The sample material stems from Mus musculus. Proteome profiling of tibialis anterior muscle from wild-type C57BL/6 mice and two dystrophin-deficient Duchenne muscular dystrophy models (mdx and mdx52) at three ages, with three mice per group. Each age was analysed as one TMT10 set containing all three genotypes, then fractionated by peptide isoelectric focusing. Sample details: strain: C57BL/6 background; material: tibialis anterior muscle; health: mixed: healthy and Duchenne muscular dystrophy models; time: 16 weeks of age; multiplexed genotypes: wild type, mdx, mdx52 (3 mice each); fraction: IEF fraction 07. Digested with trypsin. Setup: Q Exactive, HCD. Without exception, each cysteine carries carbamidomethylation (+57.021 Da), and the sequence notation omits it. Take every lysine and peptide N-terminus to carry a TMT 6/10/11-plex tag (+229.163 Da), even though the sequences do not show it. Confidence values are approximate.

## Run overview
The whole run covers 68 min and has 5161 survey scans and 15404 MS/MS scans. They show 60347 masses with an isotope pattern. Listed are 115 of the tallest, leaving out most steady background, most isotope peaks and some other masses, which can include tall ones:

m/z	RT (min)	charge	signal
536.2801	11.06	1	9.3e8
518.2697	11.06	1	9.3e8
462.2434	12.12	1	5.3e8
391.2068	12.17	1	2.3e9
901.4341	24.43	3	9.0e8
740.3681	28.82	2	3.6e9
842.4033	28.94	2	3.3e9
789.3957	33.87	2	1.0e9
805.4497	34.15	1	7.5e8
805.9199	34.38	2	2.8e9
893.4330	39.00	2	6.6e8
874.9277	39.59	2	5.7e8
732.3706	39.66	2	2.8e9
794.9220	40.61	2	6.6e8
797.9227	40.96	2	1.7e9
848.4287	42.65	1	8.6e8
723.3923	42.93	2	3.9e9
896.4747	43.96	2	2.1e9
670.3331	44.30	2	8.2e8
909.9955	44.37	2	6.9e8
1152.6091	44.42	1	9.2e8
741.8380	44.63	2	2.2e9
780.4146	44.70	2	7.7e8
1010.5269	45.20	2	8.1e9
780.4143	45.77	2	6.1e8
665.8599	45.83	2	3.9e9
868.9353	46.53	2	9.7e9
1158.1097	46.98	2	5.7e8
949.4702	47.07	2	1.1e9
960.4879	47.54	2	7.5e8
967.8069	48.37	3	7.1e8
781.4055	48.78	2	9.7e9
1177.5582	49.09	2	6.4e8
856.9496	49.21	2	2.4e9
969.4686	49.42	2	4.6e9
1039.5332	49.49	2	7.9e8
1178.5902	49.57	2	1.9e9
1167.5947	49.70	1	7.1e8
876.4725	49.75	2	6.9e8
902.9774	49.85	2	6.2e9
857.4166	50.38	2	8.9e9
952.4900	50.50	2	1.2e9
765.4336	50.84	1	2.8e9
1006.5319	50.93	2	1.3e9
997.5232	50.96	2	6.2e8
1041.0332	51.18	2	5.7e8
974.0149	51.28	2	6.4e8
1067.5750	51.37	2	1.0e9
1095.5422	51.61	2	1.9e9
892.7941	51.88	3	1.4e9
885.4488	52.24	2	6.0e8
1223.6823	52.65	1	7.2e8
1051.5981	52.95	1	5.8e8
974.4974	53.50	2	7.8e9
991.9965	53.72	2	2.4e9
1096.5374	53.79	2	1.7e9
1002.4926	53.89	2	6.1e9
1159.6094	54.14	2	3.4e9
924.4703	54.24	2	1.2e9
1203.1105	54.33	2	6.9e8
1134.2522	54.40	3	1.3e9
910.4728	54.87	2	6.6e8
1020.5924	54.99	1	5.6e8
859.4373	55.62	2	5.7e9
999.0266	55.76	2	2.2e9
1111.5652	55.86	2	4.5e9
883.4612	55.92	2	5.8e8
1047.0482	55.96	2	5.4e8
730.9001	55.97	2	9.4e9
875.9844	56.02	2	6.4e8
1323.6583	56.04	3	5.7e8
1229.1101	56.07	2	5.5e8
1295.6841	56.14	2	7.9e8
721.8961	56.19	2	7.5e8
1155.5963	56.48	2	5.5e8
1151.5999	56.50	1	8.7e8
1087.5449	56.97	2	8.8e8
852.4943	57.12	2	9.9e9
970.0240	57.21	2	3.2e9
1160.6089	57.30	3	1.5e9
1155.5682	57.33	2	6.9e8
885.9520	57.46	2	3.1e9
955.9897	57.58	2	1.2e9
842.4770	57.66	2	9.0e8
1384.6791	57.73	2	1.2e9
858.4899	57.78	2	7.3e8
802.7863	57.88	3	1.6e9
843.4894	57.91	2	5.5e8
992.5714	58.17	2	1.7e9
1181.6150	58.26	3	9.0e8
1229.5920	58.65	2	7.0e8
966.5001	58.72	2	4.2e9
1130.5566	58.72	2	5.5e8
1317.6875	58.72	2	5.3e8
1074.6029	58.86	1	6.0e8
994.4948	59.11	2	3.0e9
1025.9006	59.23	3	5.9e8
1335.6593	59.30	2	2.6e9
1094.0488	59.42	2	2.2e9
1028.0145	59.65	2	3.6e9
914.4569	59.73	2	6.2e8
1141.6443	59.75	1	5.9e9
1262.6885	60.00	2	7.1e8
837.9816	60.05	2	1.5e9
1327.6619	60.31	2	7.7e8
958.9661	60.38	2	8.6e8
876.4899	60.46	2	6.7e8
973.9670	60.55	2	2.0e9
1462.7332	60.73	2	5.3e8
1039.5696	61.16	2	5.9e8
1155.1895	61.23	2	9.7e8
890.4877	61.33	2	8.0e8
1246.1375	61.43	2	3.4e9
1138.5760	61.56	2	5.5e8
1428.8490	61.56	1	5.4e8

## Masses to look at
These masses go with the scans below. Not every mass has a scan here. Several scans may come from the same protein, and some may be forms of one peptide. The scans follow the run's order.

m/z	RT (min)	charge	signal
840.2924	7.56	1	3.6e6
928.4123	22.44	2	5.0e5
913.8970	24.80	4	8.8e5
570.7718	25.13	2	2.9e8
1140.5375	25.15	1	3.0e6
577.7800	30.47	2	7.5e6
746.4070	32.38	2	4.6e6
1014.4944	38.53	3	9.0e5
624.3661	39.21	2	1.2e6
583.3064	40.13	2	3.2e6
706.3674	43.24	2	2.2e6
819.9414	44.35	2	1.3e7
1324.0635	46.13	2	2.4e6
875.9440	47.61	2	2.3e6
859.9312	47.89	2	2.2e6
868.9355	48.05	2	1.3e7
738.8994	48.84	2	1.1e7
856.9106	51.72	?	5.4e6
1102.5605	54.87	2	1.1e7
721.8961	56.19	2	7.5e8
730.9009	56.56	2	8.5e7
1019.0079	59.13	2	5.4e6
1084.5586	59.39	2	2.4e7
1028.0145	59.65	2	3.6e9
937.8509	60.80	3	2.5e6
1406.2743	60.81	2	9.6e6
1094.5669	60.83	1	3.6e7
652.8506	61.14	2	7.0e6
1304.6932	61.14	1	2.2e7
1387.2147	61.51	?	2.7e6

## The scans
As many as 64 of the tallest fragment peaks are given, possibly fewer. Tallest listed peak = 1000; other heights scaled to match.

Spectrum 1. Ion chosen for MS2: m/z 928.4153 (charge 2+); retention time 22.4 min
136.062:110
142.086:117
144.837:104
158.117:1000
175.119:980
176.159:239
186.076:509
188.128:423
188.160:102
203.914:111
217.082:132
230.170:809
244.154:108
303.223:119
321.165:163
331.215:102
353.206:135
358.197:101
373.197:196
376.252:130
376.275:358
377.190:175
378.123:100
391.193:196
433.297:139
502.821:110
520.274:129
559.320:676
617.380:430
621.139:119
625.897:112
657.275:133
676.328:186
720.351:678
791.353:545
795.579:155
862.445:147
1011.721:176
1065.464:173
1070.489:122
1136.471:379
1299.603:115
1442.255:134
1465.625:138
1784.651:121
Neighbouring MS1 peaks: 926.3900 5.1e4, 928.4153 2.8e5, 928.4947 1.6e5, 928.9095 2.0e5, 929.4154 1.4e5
Ranked matches:
1. TGCQDTEDTVESER	strong, 90%
Source protein: Leucine-rich repeat-containing protein 2 (Lrrc2, Q8VDB8)
Annotation: 175.119 y_1 | 230.170 intact tag | 720.351 y_6 | 791.353 b_5 | 1136.471 b_8 | 391.193 y_3 | 676.328 b_4 | 1065.464 y_9 | 1465.625 b_11 | 520.274 a_3 | 303.223 a_1 | 331.215 b_1

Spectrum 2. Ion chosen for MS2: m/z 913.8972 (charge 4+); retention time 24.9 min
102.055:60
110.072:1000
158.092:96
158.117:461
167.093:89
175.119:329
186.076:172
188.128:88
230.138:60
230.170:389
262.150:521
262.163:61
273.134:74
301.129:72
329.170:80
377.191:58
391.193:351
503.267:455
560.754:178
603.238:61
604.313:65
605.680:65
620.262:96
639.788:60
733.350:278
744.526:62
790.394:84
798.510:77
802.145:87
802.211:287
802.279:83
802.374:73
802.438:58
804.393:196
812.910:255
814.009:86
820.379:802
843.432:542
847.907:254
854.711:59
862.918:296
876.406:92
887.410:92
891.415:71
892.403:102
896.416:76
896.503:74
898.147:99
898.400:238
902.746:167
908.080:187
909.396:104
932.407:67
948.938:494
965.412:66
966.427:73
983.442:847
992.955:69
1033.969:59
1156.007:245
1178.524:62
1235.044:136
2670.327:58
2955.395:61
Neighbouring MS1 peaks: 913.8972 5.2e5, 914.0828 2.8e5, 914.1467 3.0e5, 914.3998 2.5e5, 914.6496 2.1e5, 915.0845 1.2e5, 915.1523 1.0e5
Ranked matches:
1. GTDTESSGEEKDSDSM(+15.99)EDTGHYSINDESR	very strong, 98%
Source protein: DDB1- and CUL4-associated factor 8 (Dcaf8, Q8N7N5)
Annotation: 110.072 Imm-H | 983.442 y_8 | 820.379 b_6 | 262.150 y_2 | 948.938 b_14^2 | 503.267 b_3 | 230.170 intact tag | 391.193 y_3 | 175.119 y_1 | 733.350 b_5 | 847.907 b_12^2 | 560.754 y_9^2 | 909.396 prec-H2O^4 | 620.262 y_5 | 158.092 y_1-NH3 | 790.394 b_11^2 | 273.134 int HY-CO | 802.374 b_6-H2O | 301.129 int HY | 891.415 b_13^2 | 604.313 b_4 | 603.238 y_5-NH3 | 639.788 y_11^2 | 102.055 Imm-E

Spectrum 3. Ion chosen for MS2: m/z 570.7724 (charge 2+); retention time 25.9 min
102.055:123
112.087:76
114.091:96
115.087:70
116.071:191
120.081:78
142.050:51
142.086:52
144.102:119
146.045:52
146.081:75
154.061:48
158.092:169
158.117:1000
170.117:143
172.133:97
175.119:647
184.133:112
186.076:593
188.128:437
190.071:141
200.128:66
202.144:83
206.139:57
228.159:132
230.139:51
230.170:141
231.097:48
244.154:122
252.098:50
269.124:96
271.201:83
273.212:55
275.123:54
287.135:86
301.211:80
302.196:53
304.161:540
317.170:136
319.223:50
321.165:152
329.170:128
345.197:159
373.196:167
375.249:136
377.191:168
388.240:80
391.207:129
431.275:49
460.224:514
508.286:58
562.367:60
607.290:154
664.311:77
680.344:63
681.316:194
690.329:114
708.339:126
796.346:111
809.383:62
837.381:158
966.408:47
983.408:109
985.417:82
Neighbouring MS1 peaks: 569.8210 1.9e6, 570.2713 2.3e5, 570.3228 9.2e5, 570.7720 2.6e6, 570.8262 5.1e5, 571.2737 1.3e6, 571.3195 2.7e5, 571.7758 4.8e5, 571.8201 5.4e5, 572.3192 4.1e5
Ranked matches:
1. DDFTEER	very strong, 99%
Source protein: Succinate dehydrogenase [ubiquinone] iron-sulfur subunit, mitochondrial (Sdhb, Q9CQA3)
Annotation: 175.119 y_1 | 304.161 y_2 | 460.224 b_2 | 681.316 y_5 | 158.092 y_1-NH3 | 345.197 b_1 | 837.381 b_5 | 607.290 b_3 | 230.170 intact tag | 708.339 b_4 | 102.055 Imm-E | 690.329 b_4-H2O | 796.346 y_6 | 287.135 y_2-NH3 | 120.081 Imm-F | 112.087 Imm-R-NH3 | 680.344 a_4 | 809.383 a_5

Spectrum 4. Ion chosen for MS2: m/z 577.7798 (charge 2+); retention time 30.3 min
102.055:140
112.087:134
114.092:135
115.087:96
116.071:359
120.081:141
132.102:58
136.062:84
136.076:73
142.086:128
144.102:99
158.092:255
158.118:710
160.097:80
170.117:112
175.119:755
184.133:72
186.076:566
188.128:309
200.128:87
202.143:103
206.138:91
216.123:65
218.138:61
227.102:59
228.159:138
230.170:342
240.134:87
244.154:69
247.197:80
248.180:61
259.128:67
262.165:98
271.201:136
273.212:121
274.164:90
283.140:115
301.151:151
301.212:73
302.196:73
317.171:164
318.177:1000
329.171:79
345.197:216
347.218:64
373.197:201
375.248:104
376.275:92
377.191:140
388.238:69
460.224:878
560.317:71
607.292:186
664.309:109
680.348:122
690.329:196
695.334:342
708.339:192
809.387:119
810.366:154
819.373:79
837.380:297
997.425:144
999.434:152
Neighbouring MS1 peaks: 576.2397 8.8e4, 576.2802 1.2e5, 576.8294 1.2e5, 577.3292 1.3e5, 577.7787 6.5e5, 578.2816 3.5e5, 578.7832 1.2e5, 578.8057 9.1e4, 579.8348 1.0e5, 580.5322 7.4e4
Relative to scan 3, this peptide measures about 14.01 Da heavier. The peaks in common include that scan's b_1, b_2, b_3, b_4, b_5 and y_1. Shifted by that mass: that scan's y_2 to 318.177, y_5 to 695.334, y_6 to 810.366.
Ranked matches:
1. DDFTEE(+14.02)R	strong, 90%
Source protein: Succinate dehydrogenase [ubiquinone] iron-sulfur subunit, mitochondrial (Sdhb, Q9CQA3)
Annotation: 318.177 y_2 | 460.224 b_2 | 175.119 y_1 | 230.170 intact tag | 695.334 y_5 | 837.380 b_5 | 158.092 y_1-NH3 | 345.197 b_1 | 690.329 b_4-H2O | 708.339 b_4 | 607.292 b_3 | 810.366 y_6 | 301.151 y_2-NH3 | 120.081 Imm-F | 102.055 Imm-E | 112.087 Imm-R-NH3 | 680.348 a_4 | 809.387 a_5 | 819.373 b_5-H2O

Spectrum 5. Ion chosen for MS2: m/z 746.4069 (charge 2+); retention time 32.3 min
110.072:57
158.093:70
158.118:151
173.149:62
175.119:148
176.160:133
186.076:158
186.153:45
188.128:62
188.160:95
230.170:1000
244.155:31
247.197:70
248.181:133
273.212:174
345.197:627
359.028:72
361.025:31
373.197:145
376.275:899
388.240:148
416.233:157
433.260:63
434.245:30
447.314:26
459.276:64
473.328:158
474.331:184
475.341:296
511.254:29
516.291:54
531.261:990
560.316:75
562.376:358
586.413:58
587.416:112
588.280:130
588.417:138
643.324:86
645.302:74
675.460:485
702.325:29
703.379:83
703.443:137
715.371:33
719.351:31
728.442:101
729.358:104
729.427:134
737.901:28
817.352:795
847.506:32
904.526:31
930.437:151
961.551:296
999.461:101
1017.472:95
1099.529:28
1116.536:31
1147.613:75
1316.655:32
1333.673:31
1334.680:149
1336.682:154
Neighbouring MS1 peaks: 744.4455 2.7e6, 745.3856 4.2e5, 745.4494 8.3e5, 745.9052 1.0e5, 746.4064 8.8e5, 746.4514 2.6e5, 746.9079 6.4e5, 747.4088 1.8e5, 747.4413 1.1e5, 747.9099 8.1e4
Ranked matches:
1. DADGGGDISVK	very strong, 99%
Source protein: Troponin C, skeletal muscle (Tnnc2, P20801)
Annotation: 230.170 intact tag | 531.261 b_3 | 376.275 y_1 | 817.352 b_7 | 345.197 b_1 | 675.460 y_4 | 562.376 y_3 | 475.341 y_2 | 961.551 y_8 | 416.233 b_2 | 930.437 b_8 | 388.240 a_2 | 588.280 b_4 | 999.461 b_9-H2O | 1017.472 b_9 | 1147.613 y_10 | 645.302 b_5 | 847.506 y_6 | 1116.536 b_10 | 904.526 y_7 | 702.325 b_6

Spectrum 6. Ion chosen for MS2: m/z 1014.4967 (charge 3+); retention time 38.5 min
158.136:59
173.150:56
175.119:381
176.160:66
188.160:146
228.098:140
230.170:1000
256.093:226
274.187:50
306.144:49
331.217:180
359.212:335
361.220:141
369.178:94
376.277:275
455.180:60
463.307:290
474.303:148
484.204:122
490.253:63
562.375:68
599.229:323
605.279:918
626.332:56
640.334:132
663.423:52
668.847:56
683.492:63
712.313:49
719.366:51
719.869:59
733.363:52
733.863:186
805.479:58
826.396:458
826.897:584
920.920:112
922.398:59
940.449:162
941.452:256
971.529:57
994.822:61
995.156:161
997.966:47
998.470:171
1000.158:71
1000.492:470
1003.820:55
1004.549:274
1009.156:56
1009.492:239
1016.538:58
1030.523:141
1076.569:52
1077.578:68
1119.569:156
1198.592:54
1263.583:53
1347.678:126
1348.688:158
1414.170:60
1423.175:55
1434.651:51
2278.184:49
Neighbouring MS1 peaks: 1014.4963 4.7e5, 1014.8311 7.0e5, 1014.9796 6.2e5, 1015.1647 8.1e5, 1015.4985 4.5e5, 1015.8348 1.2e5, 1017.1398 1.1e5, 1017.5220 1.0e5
Ranked matches:
1. EMDTSEKGEADLDDQSSN(+0.98)RLSVR	weak, 50%
2. EMDTSEKGEADLDDQ(+0.98)SSNRLSVR	weak, 40%
Source protein: Protein phosphatase 1 regulatory subunit 12B (Ppp1r12b, Q8BG95)
Annotation (best match): 230.170 intact tag | 605.279 b_3 | 826.897 b_11^2 13C | 826.396 b_11^2 | 175.119 y_1 | 359.212 b_1 | 331.217 a_1 | 940.449 b_13^2 | 474.303 y_4 | 361.220 y_3 | 1030.523 y_9-NH3 | 640.334 b_7^2 | 490.253 b_2 | 922.398 b_6 | 668.847 b_8^2 | 733.363 b_9^2 | 274.187 y_2 | 997.966 b_14^2

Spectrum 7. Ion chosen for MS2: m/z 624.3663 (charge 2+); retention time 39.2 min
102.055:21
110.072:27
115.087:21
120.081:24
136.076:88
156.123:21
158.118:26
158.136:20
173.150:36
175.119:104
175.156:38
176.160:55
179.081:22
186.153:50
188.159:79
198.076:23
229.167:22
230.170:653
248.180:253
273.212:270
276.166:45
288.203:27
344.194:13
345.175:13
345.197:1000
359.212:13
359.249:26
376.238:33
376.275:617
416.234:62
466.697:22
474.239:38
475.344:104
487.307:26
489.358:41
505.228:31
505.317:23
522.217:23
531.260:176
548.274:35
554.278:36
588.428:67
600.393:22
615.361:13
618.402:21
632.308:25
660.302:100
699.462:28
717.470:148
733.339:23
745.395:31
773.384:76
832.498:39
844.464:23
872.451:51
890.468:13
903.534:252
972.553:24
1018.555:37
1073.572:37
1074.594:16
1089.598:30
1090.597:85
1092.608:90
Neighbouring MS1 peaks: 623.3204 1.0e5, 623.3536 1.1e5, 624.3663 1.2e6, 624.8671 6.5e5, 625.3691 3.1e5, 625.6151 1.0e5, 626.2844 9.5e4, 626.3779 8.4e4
Ranked matches:
1. N(+0.98)ADELVK	very strong, 99%
Source protein: T-complex protein 1 subunit alpha (Tcp1, P11983)
Annotation: 345.197 b_1 | 230.170 intact tag | 376.275 y_1 | 903.534 y_6 | 531.260 b_3 | 717.470 y_4 | 475.344 y_2 | 660.302 b_4 | 773.384 b_5 | 588.428 y_3 | 416.234 b_2 | 872.451 b_6 | 832.498 y_5 | 745.395 a_5 | 699.462 y_4-H2O | 359.249 y_1-NH3 | 632.308 a_4 | 844.464 a_6 | 102.055 Imm-E | 615.361 prec-H2O^2

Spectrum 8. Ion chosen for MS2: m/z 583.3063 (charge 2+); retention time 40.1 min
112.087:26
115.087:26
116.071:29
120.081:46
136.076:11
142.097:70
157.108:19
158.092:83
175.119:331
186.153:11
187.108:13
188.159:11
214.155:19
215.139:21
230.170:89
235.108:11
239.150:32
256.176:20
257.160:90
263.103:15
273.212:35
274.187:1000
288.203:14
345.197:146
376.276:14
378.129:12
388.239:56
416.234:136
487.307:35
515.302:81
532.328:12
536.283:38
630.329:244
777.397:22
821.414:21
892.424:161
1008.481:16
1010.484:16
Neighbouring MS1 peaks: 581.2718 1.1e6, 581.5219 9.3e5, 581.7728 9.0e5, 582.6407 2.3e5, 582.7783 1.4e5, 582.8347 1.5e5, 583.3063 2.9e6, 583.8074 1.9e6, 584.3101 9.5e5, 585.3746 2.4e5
Ranked matches:
1. DAVDFDVR	very strong, 99%
Source protein: Brefeldin A-inhibited guanine nucleotide-exchange protein 1 (Arfgef1, G3X9K3)
Annotation: 274.187 y_2 | 175.119 y_1 | 630.329 b_4 | 892.424 b_6 | 345.197 b_1 | 416.234 b_2 | 257.160 y_2-NH3 | 230.170 intact tag | 158.092 y_1-NH3 | 515.302 b_3 | 388.239 a_2 | 120.081 Imm-F | 536.283 y_4 | 487.307 a_3 | 112.087 Imm-R-NH3 | 777.397 b_5 | 821.414 y_7 | 256.176 y_2-H2O | 157.108 y_1-H2O | 263.103 int DF | 378.129 int DFD | 235.108 int DF-CO

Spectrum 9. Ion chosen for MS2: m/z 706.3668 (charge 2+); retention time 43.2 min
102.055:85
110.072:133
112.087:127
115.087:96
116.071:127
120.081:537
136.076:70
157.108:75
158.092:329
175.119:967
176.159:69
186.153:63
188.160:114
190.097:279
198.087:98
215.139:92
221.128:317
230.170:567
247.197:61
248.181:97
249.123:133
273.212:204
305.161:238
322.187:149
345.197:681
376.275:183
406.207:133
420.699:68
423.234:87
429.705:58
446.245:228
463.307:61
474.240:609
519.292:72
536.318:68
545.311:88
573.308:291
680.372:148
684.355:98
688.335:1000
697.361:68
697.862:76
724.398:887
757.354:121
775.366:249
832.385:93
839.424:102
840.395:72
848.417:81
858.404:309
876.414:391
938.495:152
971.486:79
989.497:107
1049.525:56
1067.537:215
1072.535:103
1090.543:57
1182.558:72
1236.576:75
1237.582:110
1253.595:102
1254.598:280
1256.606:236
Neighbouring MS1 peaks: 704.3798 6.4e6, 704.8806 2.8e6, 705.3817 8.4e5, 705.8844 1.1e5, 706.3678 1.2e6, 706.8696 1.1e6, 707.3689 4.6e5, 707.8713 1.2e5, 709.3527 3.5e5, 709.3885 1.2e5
Ranked matches:
1. N(+0.98)EVDSTLTFR	very strong, 99%
Source protein: Succinate dehydrogenase [ubiquinone] iron-sulfur subunit, mitochondrial (Sdhb, Q9CQA3)
Annotation: 688.335 b_4 | 175.119 y_1 | 724.398 y_6 | 345.197 b_1 | 474.240 b_2 | 230.170 intact tag | 120.081 Imm-F | 876.414 b_6 | 158.092 y_1-NH3 | 221.128 int TF-CO | 858.404 b_6-H2O | 573.308 b_3 | 775.366 b_5 | 305.161 y_2-NH3 | 446.245 a_2 | 1067.537 y_9 | 938.495 y_8 | 322.187 y_2 | 406.207 y_3-NH3 | 249.123 int TF | 112.087 Imm-R-NH3 | 757.354 b_5-H2O | 989.497 b_7 | 1072.535 b_8-H2O | 839.424 y_7 | 215.139 int TL | 545.311 a_3 | 423.234 y_3 | 102.055 Imm-E | 848.417 a_6 | 971.486 b_7-H2O | 697.862 prec-H2O^2 13C | 157.108 y_1-H2O | 519.292 y_4-NH3 | 536.318 y_4 | 697.361 prec-H2O^2 | 1090.543 b_8 | 1049.525 y_9-H2O

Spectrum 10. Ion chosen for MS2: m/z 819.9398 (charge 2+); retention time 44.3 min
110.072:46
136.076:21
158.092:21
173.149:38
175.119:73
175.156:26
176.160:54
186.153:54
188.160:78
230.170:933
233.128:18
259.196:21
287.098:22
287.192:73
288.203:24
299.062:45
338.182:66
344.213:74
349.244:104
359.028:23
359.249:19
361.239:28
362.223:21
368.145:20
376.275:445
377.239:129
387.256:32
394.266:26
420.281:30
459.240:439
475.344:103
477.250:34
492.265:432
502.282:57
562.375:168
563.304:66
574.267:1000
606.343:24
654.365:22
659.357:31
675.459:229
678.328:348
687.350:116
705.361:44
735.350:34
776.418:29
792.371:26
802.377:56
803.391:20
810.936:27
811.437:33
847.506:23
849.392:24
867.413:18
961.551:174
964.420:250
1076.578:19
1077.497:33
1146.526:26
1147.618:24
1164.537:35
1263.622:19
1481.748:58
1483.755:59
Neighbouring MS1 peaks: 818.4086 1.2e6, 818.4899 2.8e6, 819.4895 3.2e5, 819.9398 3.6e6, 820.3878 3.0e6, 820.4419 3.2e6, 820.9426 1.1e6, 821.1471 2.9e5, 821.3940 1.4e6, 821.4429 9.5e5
Against scan 5, this peptide measures about 147.07 Da heavier. Recurring here: scan 5's y_1, y_2, y_3, y_4, y_6, y_8 and y_10. Shifted by that mass: that scan's b_1 to 492.265 (b_2 here), b_2 to 563.304 (b_3 here), b_3 to 678.328 (b_4 here), b_4 to 735.350 (b_5 here), b_5 to 792.371 (b_6 here).
Ranked matches:
1. FDADGGGDISVK	very strong, 99%
Source protein: Troponin C, skeletal muscle (Tnnc2, P20801)
Annotation: 230.170 intact tag | 376.275 y_1 | 492.265 b_2 | 678.328 b_4 | 964.420 b_8 | 675.459 y_4 | 961.551 y_8 | 562.375 y_3 | 377.239 b_1 | 349.244 a_1 | 475.344 y_2 | 563.304 b_3 | 1164.537 b_10 | 735.350 b_5 | 1077.497 b_9 | 811.437 prec-H2O^2 13C | 810.936 prec-H2O^2 | 1146.526 b_10-H2O | 792.371 b_6 | 1147.618 y_10 | 849.392 b_7 | 847.506 y_6 | 287.098 int DGGG | 359.249 y_1-NH3 | 1076.578 y_9

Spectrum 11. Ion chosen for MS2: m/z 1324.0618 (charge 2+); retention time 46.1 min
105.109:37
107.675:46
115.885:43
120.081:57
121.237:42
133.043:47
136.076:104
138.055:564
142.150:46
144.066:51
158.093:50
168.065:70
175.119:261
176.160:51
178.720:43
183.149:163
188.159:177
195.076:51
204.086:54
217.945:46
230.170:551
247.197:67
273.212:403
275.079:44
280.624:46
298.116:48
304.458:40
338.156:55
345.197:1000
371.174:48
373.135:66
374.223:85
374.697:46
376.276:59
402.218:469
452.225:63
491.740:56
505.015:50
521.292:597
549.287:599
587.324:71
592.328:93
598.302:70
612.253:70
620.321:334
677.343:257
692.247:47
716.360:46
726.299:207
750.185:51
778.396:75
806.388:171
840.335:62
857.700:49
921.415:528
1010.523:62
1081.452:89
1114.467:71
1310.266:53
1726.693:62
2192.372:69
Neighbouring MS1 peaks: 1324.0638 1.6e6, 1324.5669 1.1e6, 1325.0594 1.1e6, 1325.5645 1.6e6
Ranked matches:
1. DGFAGEDCNEPLCLNNCYNR	very strong, 99%
Source protein: Tenascin (Tnc, Q80YX1)
Annotation: 345.197 b_1 | 549.287 b_3 | 521.292 a_3 | 230.170 intact tag | 921.415 b_7 | 402.218 b_2 | 620.321 b_4 | 175.119 y_1 | 677.343 b_5 | 726.299 y_5 | 806.388 b_6 | 136.076 Imm-Y | 592.328 a_4 | 1081.452 b_8 | 374.223 a_2 | 778.396 a_6 | 598.302 int PLCLN | 612.253 y_4 | 373.135 int AGED | 452.225 y_3 | 840.335 y_6 | 1726.693 y_13 | 120.081 Imm-F | 158.093 y_1-NH3 | 371.174 int PLC | 133.043 Imm-C(cam) | 275.079 int CN

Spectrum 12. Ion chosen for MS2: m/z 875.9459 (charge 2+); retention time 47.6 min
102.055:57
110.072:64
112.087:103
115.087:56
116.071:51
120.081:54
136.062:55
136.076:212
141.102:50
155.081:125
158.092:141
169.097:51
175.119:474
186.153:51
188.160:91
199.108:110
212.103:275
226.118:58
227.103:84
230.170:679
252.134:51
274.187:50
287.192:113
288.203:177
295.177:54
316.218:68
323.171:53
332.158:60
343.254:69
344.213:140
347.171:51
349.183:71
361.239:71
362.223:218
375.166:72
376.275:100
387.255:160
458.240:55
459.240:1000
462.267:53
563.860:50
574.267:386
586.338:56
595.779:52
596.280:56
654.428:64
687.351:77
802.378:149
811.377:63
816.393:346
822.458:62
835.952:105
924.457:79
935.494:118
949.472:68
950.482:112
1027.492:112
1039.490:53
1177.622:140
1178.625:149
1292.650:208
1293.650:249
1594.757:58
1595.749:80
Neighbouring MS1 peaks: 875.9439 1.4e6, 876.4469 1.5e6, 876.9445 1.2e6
Ranked matches: no peptide assigned

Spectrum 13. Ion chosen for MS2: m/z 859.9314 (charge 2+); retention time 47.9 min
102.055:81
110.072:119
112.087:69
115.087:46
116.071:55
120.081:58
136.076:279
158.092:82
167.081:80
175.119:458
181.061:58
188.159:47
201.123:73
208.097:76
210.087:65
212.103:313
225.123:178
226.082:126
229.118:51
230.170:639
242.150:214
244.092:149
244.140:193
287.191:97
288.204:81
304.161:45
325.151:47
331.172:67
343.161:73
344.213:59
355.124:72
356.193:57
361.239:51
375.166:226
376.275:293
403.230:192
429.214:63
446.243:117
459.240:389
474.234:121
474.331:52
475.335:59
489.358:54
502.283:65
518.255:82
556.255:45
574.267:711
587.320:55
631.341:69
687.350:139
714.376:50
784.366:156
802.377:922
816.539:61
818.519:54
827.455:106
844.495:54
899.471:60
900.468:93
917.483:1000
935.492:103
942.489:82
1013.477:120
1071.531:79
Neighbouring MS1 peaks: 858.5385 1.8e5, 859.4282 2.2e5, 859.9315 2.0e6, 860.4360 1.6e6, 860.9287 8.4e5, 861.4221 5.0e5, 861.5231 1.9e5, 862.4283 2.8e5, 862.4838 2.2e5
Ranked matches:
1. GGDDLDPNYVLSS(-18.01)R	strong, 85%
2. GGDDLDPNYVLS(-18.01)SR	very weak, 5%
Localization is not certain.
Source protein: Creatine kinase M-type (Ckm, P07310) (or a close relative)
Annotation (best match): 917.483 y_8 | 802.377 b_6 | 574.267 b_4 | 230.170 intact tag | 175.119 y_1 | 459.240 b_3 | 212.103 int PN | 136.076 Imm-Y | 375.166 int PNY | 244.140 y_2 | 784.366 b_6-H2O | 687.350 b_5 | 474.234 int PNYV | 1013.477 b_8 | 287.191 b_1 | 158.092 y_1-NH3 | 201.123 int LS | 112.087 Imm-R-NH3 | 331.172 y_3 | 899.471 y_8-H2O | 344.213 b_2 | 587.320 int PNYVL | 229.118 int DL | 556.255 b_4-H2O

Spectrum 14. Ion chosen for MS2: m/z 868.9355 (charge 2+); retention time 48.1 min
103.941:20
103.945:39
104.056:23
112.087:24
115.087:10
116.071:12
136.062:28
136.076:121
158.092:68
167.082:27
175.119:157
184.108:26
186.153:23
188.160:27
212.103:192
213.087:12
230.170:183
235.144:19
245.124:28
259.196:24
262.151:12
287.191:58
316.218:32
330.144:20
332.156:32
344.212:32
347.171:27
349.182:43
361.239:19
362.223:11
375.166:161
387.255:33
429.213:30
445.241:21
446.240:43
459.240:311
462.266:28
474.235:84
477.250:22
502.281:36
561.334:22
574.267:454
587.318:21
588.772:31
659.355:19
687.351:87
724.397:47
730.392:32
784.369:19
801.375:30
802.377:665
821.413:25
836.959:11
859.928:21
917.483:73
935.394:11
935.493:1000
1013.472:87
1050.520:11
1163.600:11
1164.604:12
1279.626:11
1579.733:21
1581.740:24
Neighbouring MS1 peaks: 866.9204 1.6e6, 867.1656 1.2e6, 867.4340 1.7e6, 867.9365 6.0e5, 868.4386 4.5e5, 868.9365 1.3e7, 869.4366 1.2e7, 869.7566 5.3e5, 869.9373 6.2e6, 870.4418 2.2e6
Relative to scan 13, this peptide measures about 18.01 Da heavier. Recurring here: that scan's b_1, b_2, b_3, b_4, b_5, b_6, b_8 and y_1. Moved by the same mass: that scan's y_2 to 262.151, y_3 to 349.182, y_8 to 935.493.
Ranked matches:
1. GGDDLDPNYVLSSR	very strong, 99%
Source protein: Creatine kinase M-type (Ckm, P07310) (or a close relative)
Annotation: 935.493 y_8 | 802.377 b_6 | 574.267 b_4 | 459.240 b_3 | 212.103 int PN | 230.170 intact tag | 375.166 int PNY | 175.119 y_1 | 136.076 Imm-Y | 687.351 b_5 | 1013.472 b_8 | 474.235 int PNYV | 917.483 y_8-H2O | 158.092 y_1-NH3 | 287.191 b_1 | 724.397 y_6 | 349.182 y_3 | 332.156 y_3-NH3 | 344.212 b_2 | 316.218 a_2 | 462.266 y_4 | 245.124 y_2-NH3 | 184.108 int PN-CO | 821.413 y_7-NH3 | 259.196 a_1 | 112.087 Imm-R-NH3 | 561.334 y_5 | 859.928 prec-H2O^2 | 587.318 int PNYVL | 445.241 y_4-NH3 | 784.369 b_6-H2O | 659.355 a_5 | 1164.604 y_10 13C | 213.087 int DP | 262.151 y_2 | 1163.600 y_10 | 1050.520 y_9

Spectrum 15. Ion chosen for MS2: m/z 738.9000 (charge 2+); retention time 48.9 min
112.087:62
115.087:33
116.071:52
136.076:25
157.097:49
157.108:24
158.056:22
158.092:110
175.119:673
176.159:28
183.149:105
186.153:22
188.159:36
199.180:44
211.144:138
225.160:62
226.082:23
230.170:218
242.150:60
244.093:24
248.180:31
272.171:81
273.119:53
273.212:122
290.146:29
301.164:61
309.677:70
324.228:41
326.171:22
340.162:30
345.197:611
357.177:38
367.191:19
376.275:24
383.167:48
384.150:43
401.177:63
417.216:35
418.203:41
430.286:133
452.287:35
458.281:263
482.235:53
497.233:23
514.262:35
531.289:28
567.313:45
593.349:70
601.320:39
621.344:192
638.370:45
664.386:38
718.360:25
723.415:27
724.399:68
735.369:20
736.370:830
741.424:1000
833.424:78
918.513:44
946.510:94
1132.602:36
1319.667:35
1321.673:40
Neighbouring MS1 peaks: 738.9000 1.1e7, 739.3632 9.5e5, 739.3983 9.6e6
Ranked matches: no confident match

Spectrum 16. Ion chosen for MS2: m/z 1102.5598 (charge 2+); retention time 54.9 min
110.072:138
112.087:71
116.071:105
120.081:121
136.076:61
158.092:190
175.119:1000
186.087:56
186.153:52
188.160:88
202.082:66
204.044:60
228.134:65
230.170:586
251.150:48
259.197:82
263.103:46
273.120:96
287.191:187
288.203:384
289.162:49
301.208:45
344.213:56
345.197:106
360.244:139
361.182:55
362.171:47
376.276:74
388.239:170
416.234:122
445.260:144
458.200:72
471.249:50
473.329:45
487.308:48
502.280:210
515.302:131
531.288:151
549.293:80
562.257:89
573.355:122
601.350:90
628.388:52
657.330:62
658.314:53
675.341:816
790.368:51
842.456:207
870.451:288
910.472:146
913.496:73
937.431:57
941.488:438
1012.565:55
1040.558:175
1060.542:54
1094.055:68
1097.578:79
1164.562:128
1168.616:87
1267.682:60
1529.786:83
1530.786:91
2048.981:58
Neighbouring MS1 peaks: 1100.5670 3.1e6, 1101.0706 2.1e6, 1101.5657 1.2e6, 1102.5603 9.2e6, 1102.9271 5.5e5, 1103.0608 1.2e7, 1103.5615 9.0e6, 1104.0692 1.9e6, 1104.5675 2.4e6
Ranked matches:
1. GTGGVD(-18.01)TAAVGAVFDISNADR	moderate, 75%
2. GTGGVDT(-18.01)AAVGAVFDISNADR	very weak, 15%
Localization is not certain.
Source protein: Creatine kinase M-type (Ckm, P07310)
Annotation (best match): 175.119 y_1 | 675.341 y_6 | 230.170 intact tag | 941.488 b_9 | 870.451 b_8 | 502.280 b_4 | 842.456 a_8 | 158.092 y_1-NH3 | 287.191 b_1 | 1040.558 b_10 | 388.239 b_2 | 445.260 b_3 | 360.244 a_2 | 1164.562 y_11 | 573.355 a_5 | 120.081 Imm-F | 273.120 y_2-NH3 | 1530.786 b_15 13C | 601.350 b_5 | 562.257 y_5 | 1168.616 b_12 | 1529.786 b_15 | 259.197 a_1 | 1097.578 b_11 | 913.496 a_9 | 458.200 y_4-NH3 | 112.087 Imm-R-NH3 | 1094.055 prec-NH3^2 | 202.082 int SN | 228.134 int AVG | 657.330 y_6-H2O | 1267.682 b_13 | 937.431 y_8 | 186.087 int NA | 361.182 y_3 | 1012.565 a_10 | 658.314 y_6-NH3 | 790.368 y_7 | 362.171 int VFD | 263.103 int FD

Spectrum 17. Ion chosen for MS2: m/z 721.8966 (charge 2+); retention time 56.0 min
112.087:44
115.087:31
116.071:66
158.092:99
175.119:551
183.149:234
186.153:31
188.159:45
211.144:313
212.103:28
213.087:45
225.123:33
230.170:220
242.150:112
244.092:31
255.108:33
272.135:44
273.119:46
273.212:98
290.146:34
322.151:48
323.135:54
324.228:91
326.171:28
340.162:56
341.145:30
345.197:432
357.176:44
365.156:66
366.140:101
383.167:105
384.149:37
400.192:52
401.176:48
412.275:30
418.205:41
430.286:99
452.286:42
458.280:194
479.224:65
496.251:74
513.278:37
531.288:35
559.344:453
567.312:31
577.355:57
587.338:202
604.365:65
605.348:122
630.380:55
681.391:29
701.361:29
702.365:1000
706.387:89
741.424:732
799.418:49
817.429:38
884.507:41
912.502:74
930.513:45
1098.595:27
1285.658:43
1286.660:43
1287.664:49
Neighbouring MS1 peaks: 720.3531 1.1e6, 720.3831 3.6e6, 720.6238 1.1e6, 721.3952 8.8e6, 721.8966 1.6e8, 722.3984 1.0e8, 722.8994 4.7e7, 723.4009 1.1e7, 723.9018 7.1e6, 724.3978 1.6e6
Ranked matches:
1. DLFD(-18.01)PIIQDR	strong, 90%
Source protein: Creatine kinase M-type (Ckm, P07310)
Annotation: 702.365 b_4 | 741.424 y_6 | 175.119 y_1 | 345.197 b_1 | 211.144 int PI | 183.149 int PI-CO | 230.170 intact tag | 587.338 b_3-H2O | 458.280 b_2 | 605.348 b_3 | 242.150 int IQ | 158.092 y_1-NH3 | 430.286 a_2 | 324.228 int PII | 912.502 b_6 | 577.355 a_3 | 400.192 y_3-H2O | 799.418 b_5 | 401.176 y_3-NH3 | 273.119 y_2-NH3 | 112.087 Imm-R-NH3 | 357.176 int IQD | 272.135 y_2-H2O | 452.286 int PIIQ | 418.205 y_3 | 884.507 a_6 | 513.278 y_4-H2O | 531.288 y_4 | 290.146 y_2 | 244.092 int QD | 567.312 int PIIQD | 1098.595 y_9

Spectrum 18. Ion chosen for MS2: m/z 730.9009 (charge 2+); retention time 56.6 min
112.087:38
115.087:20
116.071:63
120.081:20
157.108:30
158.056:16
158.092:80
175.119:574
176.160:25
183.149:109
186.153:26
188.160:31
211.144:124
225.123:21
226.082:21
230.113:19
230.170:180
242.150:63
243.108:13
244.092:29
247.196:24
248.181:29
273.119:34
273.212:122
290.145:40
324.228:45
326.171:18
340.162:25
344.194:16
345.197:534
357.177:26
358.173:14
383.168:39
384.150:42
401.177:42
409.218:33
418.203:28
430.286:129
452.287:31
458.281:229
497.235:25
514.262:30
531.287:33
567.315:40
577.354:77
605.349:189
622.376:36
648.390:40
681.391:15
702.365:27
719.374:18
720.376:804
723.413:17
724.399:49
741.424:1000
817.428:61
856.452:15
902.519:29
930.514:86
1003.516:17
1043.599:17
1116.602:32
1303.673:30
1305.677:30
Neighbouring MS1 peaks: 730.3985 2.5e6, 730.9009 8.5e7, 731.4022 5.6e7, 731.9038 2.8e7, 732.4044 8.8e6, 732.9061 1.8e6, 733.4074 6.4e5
Against scan 17, the neutral mass is about 18.01 Da heavier. Shared peaks include that scan's b_1, b_2, b_3, y_1, y_2, y_3, y_4 and y_6. Moved by the same mass: scan 17's b_4 to 720.376, b_5 to 817.428, b_6 to 930.514, y_9 to 1116.602.
Ranked matches:
1. DLFDPIIQDR	very strong, 99%
Source protein: Creatine kinase M-type (Ckm, P07310)
Annotation: 741.424 y_6 | 720.376 b_4 | 175.119 y_1 | 345.197 b_1 | 458.281 b_2 | 605.349 b_3 | 230.170 intact tag | 430.286 a_2 | 211.144 int PI | 183.149 int PI-CO | 930.514 b_6 | 158.092 y_1-NH3 | 577.354 a_3 | 242.150 int IQ | 817.428 b_5 | 724.399 y_6-NH3 | 324.228 int PII | 401.177 y_3-NH3 | 567.315 int PIIQD | 290.145 y_2 | 112.087 Imm-R-NH3 | 273.119 y_2-NH3 | 531.287 y_4 | 1116.602 y_9 | 452.287 int PIIQ | 514.262 y_4-NH3 | 157.108 y_1-H2O | 244.092 int QD | 902.519 a_6 | 418.203 y_3 | 702.365 b_4-H2O | 357.177 int IQD | 120.081 Imm-F | 326.171 int DPI | 723.413 y_6-H2O | 1003.516 y_8 | 1043.599 b_7 | 856.452 y_7

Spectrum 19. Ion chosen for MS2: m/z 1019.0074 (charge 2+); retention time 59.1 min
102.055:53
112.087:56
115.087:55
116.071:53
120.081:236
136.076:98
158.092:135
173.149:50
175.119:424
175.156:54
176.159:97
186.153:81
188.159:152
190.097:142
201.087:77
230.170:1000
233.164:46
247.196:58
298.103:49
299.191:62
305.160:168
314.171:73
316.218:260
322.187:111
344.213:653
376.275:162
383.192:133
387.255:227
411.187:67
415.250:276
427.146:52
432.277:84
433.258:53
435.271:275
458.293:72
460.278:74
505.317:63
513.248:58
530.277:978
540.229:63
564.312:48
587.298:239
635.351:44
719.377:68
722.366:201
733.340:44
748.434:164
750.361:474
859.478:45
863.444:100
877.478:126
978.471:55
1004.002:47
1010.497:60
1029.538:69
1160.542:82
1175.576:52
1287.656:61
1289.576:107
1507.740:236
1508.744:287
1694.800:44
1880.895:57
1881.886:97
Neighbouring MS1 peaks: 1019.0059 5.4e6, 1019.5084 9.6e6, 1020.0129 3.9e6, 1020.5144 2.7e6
Ranked matches:
1. NADGYIDAE(-18.01)ELAEIFR	moderate, 75%
2. NADGYID(-18.01)AEELAEIFR	very weak, 10%
Localization is not certain.
Source protein: Troponin C, skeletal muscle (Tnnc2, P20801)
Annotation (best match): 230.170 intact tag | 530.277 b_3 | 344.213 b_1 | 750.361 b_5 | 175.119 y_1 | 1508.744 y_13 13C | 415.250 b_2 | 435.271 y_3 | 316.218 a_1 | 587.298 b_4 | 120.081 Imm-F | 1507.740 y_13 | 387.255 a_2 | 722.366 a_5 | 305.160 y_2-NH3 | 748.434 y_6 | 158.092 y_1-NH3 | 877.478 y_7 | 322.187 y_2 | 1289.576 b_10 | 863.444 b_6 | 136.076 Imm-Y | 1160.542 b_9 | 201.087 int AE | 314.171 int ELA | 411.187 int IDAE(-18.01) | 1287.656 y_11 | 1010.497 prec-NH3^2 | 513.248 b_3-NH3 | 112.087 Imm-R-NH3 | 978.471 b_7 | 102.055 Imm-E | 427.146 int DAE(-18.01)E | 298.103 int DAE(-18.01) | 564.312 y_4 | 635.351 y_5 | 733.340 b_5-NH3

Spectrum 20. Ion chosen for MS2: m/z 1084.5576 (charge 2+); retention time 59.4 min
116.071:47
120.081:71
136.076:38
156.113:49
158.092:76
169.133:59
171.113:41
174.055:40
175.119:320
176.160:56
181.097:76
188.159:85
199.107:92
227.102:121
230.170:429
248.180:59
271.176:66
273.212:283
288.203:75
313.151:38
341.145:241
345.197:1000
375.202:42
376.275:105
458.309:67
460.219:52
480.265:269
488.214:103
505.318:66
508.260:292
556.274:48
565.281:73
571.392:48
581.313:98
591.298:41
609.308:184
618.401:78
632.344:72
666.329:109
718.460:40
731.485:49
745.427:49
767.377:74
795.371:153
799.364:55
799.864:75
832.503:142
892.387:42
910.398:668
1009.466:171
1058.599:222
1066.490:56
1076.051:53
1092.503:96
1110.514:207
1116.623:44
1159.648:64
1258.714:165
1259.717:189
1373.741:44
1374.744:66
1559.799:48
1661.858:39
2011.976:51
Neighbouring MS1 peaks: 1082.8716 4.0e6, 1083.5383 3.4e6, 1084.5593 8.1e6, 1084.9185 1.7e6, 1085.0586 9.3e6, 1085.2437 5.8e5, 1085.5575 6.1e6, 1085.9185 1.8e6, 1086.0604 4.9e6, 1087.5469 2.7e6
Ranked matches:
1. DYTGEDVTPENFLAVLR	very strong, 99%
Source protein: Legumain (Lgmn, O89017)
Annotation: 345.197 b_1 | 910.398 b_6 | 230.170 intact tag | 175.119 y_1 | 508.260 b_2 | 480.265 a_2 | 341.145 int PEN | 1058.599 y_9 | 1110.514 b_8 | 1259.717 y_11 13C | 609.308 b_3 | 1009.466 b_7 | 1258.714 y_11 | 795.371 b_5 | 832.503 y_7 | 227.102 int PE | 666.329 b_4 | 488.214 int PENF | 581.313 a_3 | 1092.503 b_8-H2O | 199.107 int TP | 181.097 int TP-H2O | 158.092 y_1-NH3 | 288.203 y_2 | 767.377 a_5 | 120.081 Imm-F | 458.309 y_4 | 271.176 y_2-NH3 | 1374.744 y_12 13C | 1159.648 y_10 | 1076.051 prec-NH3^2 | 1559.799 y_14 | 571.392 y_5 | 1373.741 y_12 | 892.387 b_6-H2O | 375.202 int NFL | 591.298 b_3-H2O | 171.113 int AV | 718.460 y_6 | 136.076 Imm-Y

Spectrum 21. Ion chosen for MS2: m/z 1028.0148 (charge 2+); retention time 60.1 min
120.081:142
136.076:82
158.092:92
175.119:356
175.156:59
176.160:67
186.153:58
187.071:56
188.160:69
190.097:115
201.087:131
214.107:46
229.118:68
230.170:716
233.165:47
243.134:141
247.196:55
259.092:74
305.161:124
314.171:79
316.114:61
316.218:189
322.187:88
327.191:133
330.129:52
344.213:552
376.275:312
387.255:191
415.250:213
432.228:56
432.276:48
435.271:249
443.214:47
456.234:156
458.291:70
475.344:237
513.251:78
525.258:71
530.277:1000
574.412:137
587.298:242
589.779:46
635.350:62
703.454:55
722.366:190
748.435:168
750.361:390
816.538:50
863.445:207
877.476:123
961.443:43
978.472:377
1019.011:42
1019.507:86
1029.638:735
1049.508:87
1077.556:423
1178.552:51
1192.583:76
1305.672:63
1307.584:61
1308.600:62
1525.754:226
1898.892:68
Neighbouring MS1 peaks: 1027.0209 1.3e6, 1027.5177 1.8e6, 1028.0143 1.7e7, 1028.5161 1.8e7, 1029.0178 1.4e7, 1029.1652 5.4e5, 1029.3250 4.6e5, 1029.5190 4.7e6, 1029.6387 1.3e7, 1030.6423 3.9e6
Ranked matches:
1. NADGYIDAEELAEIFR	very strong, 99%
Source protein: Troponin C, skeletal muscle (Tnnc2, P20801)
Annotation: 530.277 b_3 | 230.170 intact tag | 344.213 b_1 | 1077.556 y_9 | 750.361 b_5 | 978.472 b_7 | 175.119 y_1 | 435.271 y_3 | 587.298 b_4 | 1525.754 y_13 | 415.250 b_2 | 863.445 b_6 | 387.255 a_2 | 722.366 a_5 | 316.218 a_1 | 748.435 y_6 | 120.081 Imm-F | 243.134 int EL | 201.087 int AE | 305.161 y_2-NH3 | 877.476 y_7 | 158.092 y_1-NH3 | 322.187 y_2 | 1049.508 b_8 | 1019.507 prec-NH3^2 | 136.076 Imm-Y | 314.171 int ELA | 513.251 b_3-NH3 | 1192.583 y_10 | 259.092 int EE | 229.118 int ID | 1305.672 y_11 | 635.350 y_5 | 316.114 int DAE | 1307.584 b_10 | 187.071 int AD | 330.129 int AEE | 1178.552 b_9 | 443.214 int AEEL | 961.443 b_7-NH3 | 1019.011 prec-H2O^2

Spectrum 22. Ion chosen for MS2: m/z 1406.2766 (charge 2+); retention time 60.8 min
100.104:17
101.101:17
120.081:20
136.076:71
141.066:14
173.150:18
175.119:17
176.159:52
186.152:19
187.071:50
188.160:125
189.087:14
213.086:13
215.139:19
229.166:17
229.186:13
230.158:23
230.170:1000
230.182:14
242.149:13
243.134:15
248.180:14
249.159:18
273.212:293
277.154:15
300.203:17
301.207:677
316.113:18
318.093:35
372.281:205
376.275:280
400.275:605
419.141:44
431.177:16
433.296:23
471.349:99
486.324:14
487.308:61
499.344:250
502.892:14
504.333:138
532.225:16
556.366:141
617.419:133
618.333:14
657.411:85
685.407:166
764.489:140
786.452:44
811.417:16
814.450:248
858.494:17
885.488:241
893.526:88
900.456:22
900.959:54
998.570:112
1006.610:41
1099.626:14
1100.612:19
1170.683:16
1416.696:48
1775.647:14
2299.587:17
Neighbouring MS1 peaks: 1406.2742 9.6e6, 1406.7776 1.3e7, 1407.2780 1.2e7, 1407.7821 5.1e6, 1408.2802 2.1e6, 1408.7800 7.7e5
Ranked matches:
1. AVVGEEALTSDDLLYLEFLQK	very strong, 99%
Source protein: V-type proton ATPase subunit B, brain isoform (Atp6v1b2, P62814)
Annotation: 230.170 intact tag | 301.207 b_1 | 400.275 b_2 | 273.212 a_1 | 376.275 y_1 | 499.344 b_3 | 814.450 b_6 | 885.488 b_7 | 372.281 a_2 | 685.407 b_5 | 556.366 b_4 | 764.489 y_4 | 504.333 y_2 | 617.419 y_3 | 998.570 b_8 | 471.349 a_3 | 893.526 y_5 | 657.411 a_5 | 136.076 Imm-Y | 487.308 y_2-NH3 | 187.071 int GE | 1416.696 b_12 | 419.141 int TSDD | 786.452 a_6 | 1006.610 y_6 | 318.093 int SDD | 120.081 Imm-F | 215.139 int LT | 249.159 int LY-CO | 316.113 int GEE | 431.177 int SDDL | 243.134 int LE | 277.154 int LY | 1099.626 b_9 | 189.087 int TS | 486.324 y_2-H2O | 242.149 int LQ

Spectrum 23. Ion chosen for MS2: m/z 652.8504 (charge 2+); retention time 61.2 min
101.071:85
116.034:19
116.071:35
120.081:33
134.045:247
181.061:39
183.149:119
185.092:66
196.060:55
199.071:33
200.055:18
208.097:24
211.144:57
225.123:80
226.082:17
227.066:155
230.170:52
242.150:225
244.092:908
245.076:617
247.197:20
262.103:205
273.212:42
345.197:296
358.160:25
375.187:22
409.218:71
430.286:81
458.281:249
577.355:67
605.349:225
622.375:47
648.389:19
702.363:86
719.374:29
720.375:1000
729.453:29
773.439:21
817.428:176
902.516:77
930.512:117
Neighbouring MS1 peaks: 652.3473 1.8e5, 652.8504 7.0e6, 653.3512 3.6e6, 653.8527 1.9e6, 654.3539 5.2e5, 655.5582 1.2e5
Compared with scan 18, this peptide measures about 156.10 Da lighter. The peaks in common include that scan's b_1, b_2, b_3, b_4, b_5 and b_6. Shifted by that mass: that scan's y_2 to 134.045 (y_1 here), y_3 to 262.103 (y_2 here), y_4 to 375.187 (y_3 here).
Ranked matches:
1. DLFDPIIQD	very strong, 99%
Source protein: Creatine kinase M-type (Ckm, P07310)
Annotation: 720.375 b_4 | 244.092 y_2-H2O | 245.076 y_2-NH3 | 345.197 b_1 | 458.281 b_2 | 134.045 y_1 | 605.349 b_3 | 242.150 int IQ | 262.103 y_2 | 817.428 b_5 | 183.149 int PI-CO | 930.512 b_6 | 702.363 b_4-H2O | 101.071 Imm-Q | 430.286 a_2 | 902.516 a_6 | 577.355 a_3 | 211.144 int PI | 230.170 intact tag | 120.081 Imm-F | 358.160 y_3-NH3 | 375.187 y_3 | 116.034 y_1-H2O

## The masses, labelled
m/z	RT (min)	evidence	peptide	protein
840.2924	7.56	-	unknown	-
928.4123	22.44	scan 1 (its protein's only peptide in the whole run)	TGCQDTEDTVESER	Lrrc2 (rests on one peptide)
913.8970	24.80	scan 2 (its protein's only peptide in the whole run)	GTDTESSGEEKDSDSM(+15.99)EDTGHYSINDESR	Dcaf8 (rests on one peptide)
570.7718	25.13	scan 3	DDFTEER	Sdhb
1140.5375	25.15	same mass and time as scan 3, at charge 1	DDFTEER	Sdhb
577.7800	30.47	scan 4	DDFTEE(+14.02)R	Sdhb
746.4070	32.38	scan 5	DADGGGDISVK	Tnnc2
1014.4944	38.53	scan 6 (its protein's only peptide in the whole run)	EMDTSEKGEADLDDQSSN(+0.98)RLSVR (uncertain)	Ppp1r12b (rests on one peptide)
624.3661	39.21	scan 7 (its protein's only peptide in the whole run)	N(+0.98)ADELVK	Tcp1 (rests on one peptide)
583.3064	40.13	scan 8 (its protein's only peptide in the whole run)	DAVDFDVR	Arfgef1 (rests on one peptide)
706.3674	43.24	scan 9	N(+0.98)EVDSTLTFR	Sdhb
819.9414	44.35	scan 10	FDADGGGDISVK	Tnnc2
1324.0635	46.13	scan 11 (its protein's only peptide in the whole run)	DGFAGEDCNEPLCLNNCYNR	Tnc (rests on one peptide)
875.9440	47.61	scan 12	unknown	-
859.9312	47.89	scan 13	GGDDLDPNYVLSS(-18.01)R (site uncertain)	Ckm (or a close relative)
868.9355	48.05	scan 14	GGDDLDPNYVLSSR	Ckm (or a close relative)
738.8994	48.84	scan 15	unknown	-
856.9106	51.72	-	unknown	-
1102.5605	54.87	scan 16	GTGGVD(-18.01)TAAVGAVFDISNADR (site uncertain)	Ckm
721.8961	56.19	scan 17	DLFD(-18.01)PIIQDR	Ckm
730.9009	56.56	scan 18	DLFDPIIQDR	Ckm
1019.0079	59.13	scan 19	NADGYIDAE(-18.01)ELAEIFR (site uncertain)	Tnnc2
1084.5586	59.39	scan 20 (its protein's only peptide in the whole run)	DYTGEDVTPENFLAVLR	Lgmn (rests on one peptide)
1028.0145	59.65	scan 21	NADGYIDAEELAEIFR	Tnnc2
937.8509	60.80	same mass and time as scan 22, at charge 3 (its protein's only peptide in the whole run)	AVVGEEALTSDDLLYLEFLQK	Atp6v1b2 (rests on one peptide)
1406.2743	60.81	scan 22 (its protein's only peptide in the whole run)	AVVGEEALTSDDLLYLEFLQK	Atp6v1b2 (rests on one peptide)
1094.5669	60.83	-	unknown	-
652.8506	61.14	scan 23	DLFDPIIQD	Ckm
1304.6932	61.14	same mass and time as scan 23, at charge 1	DLFDPIIQD	Ckm
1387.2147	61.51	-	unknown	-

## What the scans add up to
- Scans 3, 4 and 9: 2 peptides of Succinate dehydrogenase [ubiquinone] iron-sulfur subunit, mitochondrial (Sdhb, Q9CQA3). These scans cover residues 83-92 and 226-232 of its 282 residues.
- Scans 5, 10, 19 and 21: 3 peptides of Troponin C, skeletal muscle (Tnnc2, P20801). These scans cover residues 27-38 and 106-121 of its 160 residues.
- Scans 13, 14, 16, 17, 18 and 23: 4 peptides of Creatine kinase M-type (Ckm, P07310). These scans cover residues 87-96, 117-130 and 321-341 of its 381 residues. 1 of the peptides could also come from a close relative.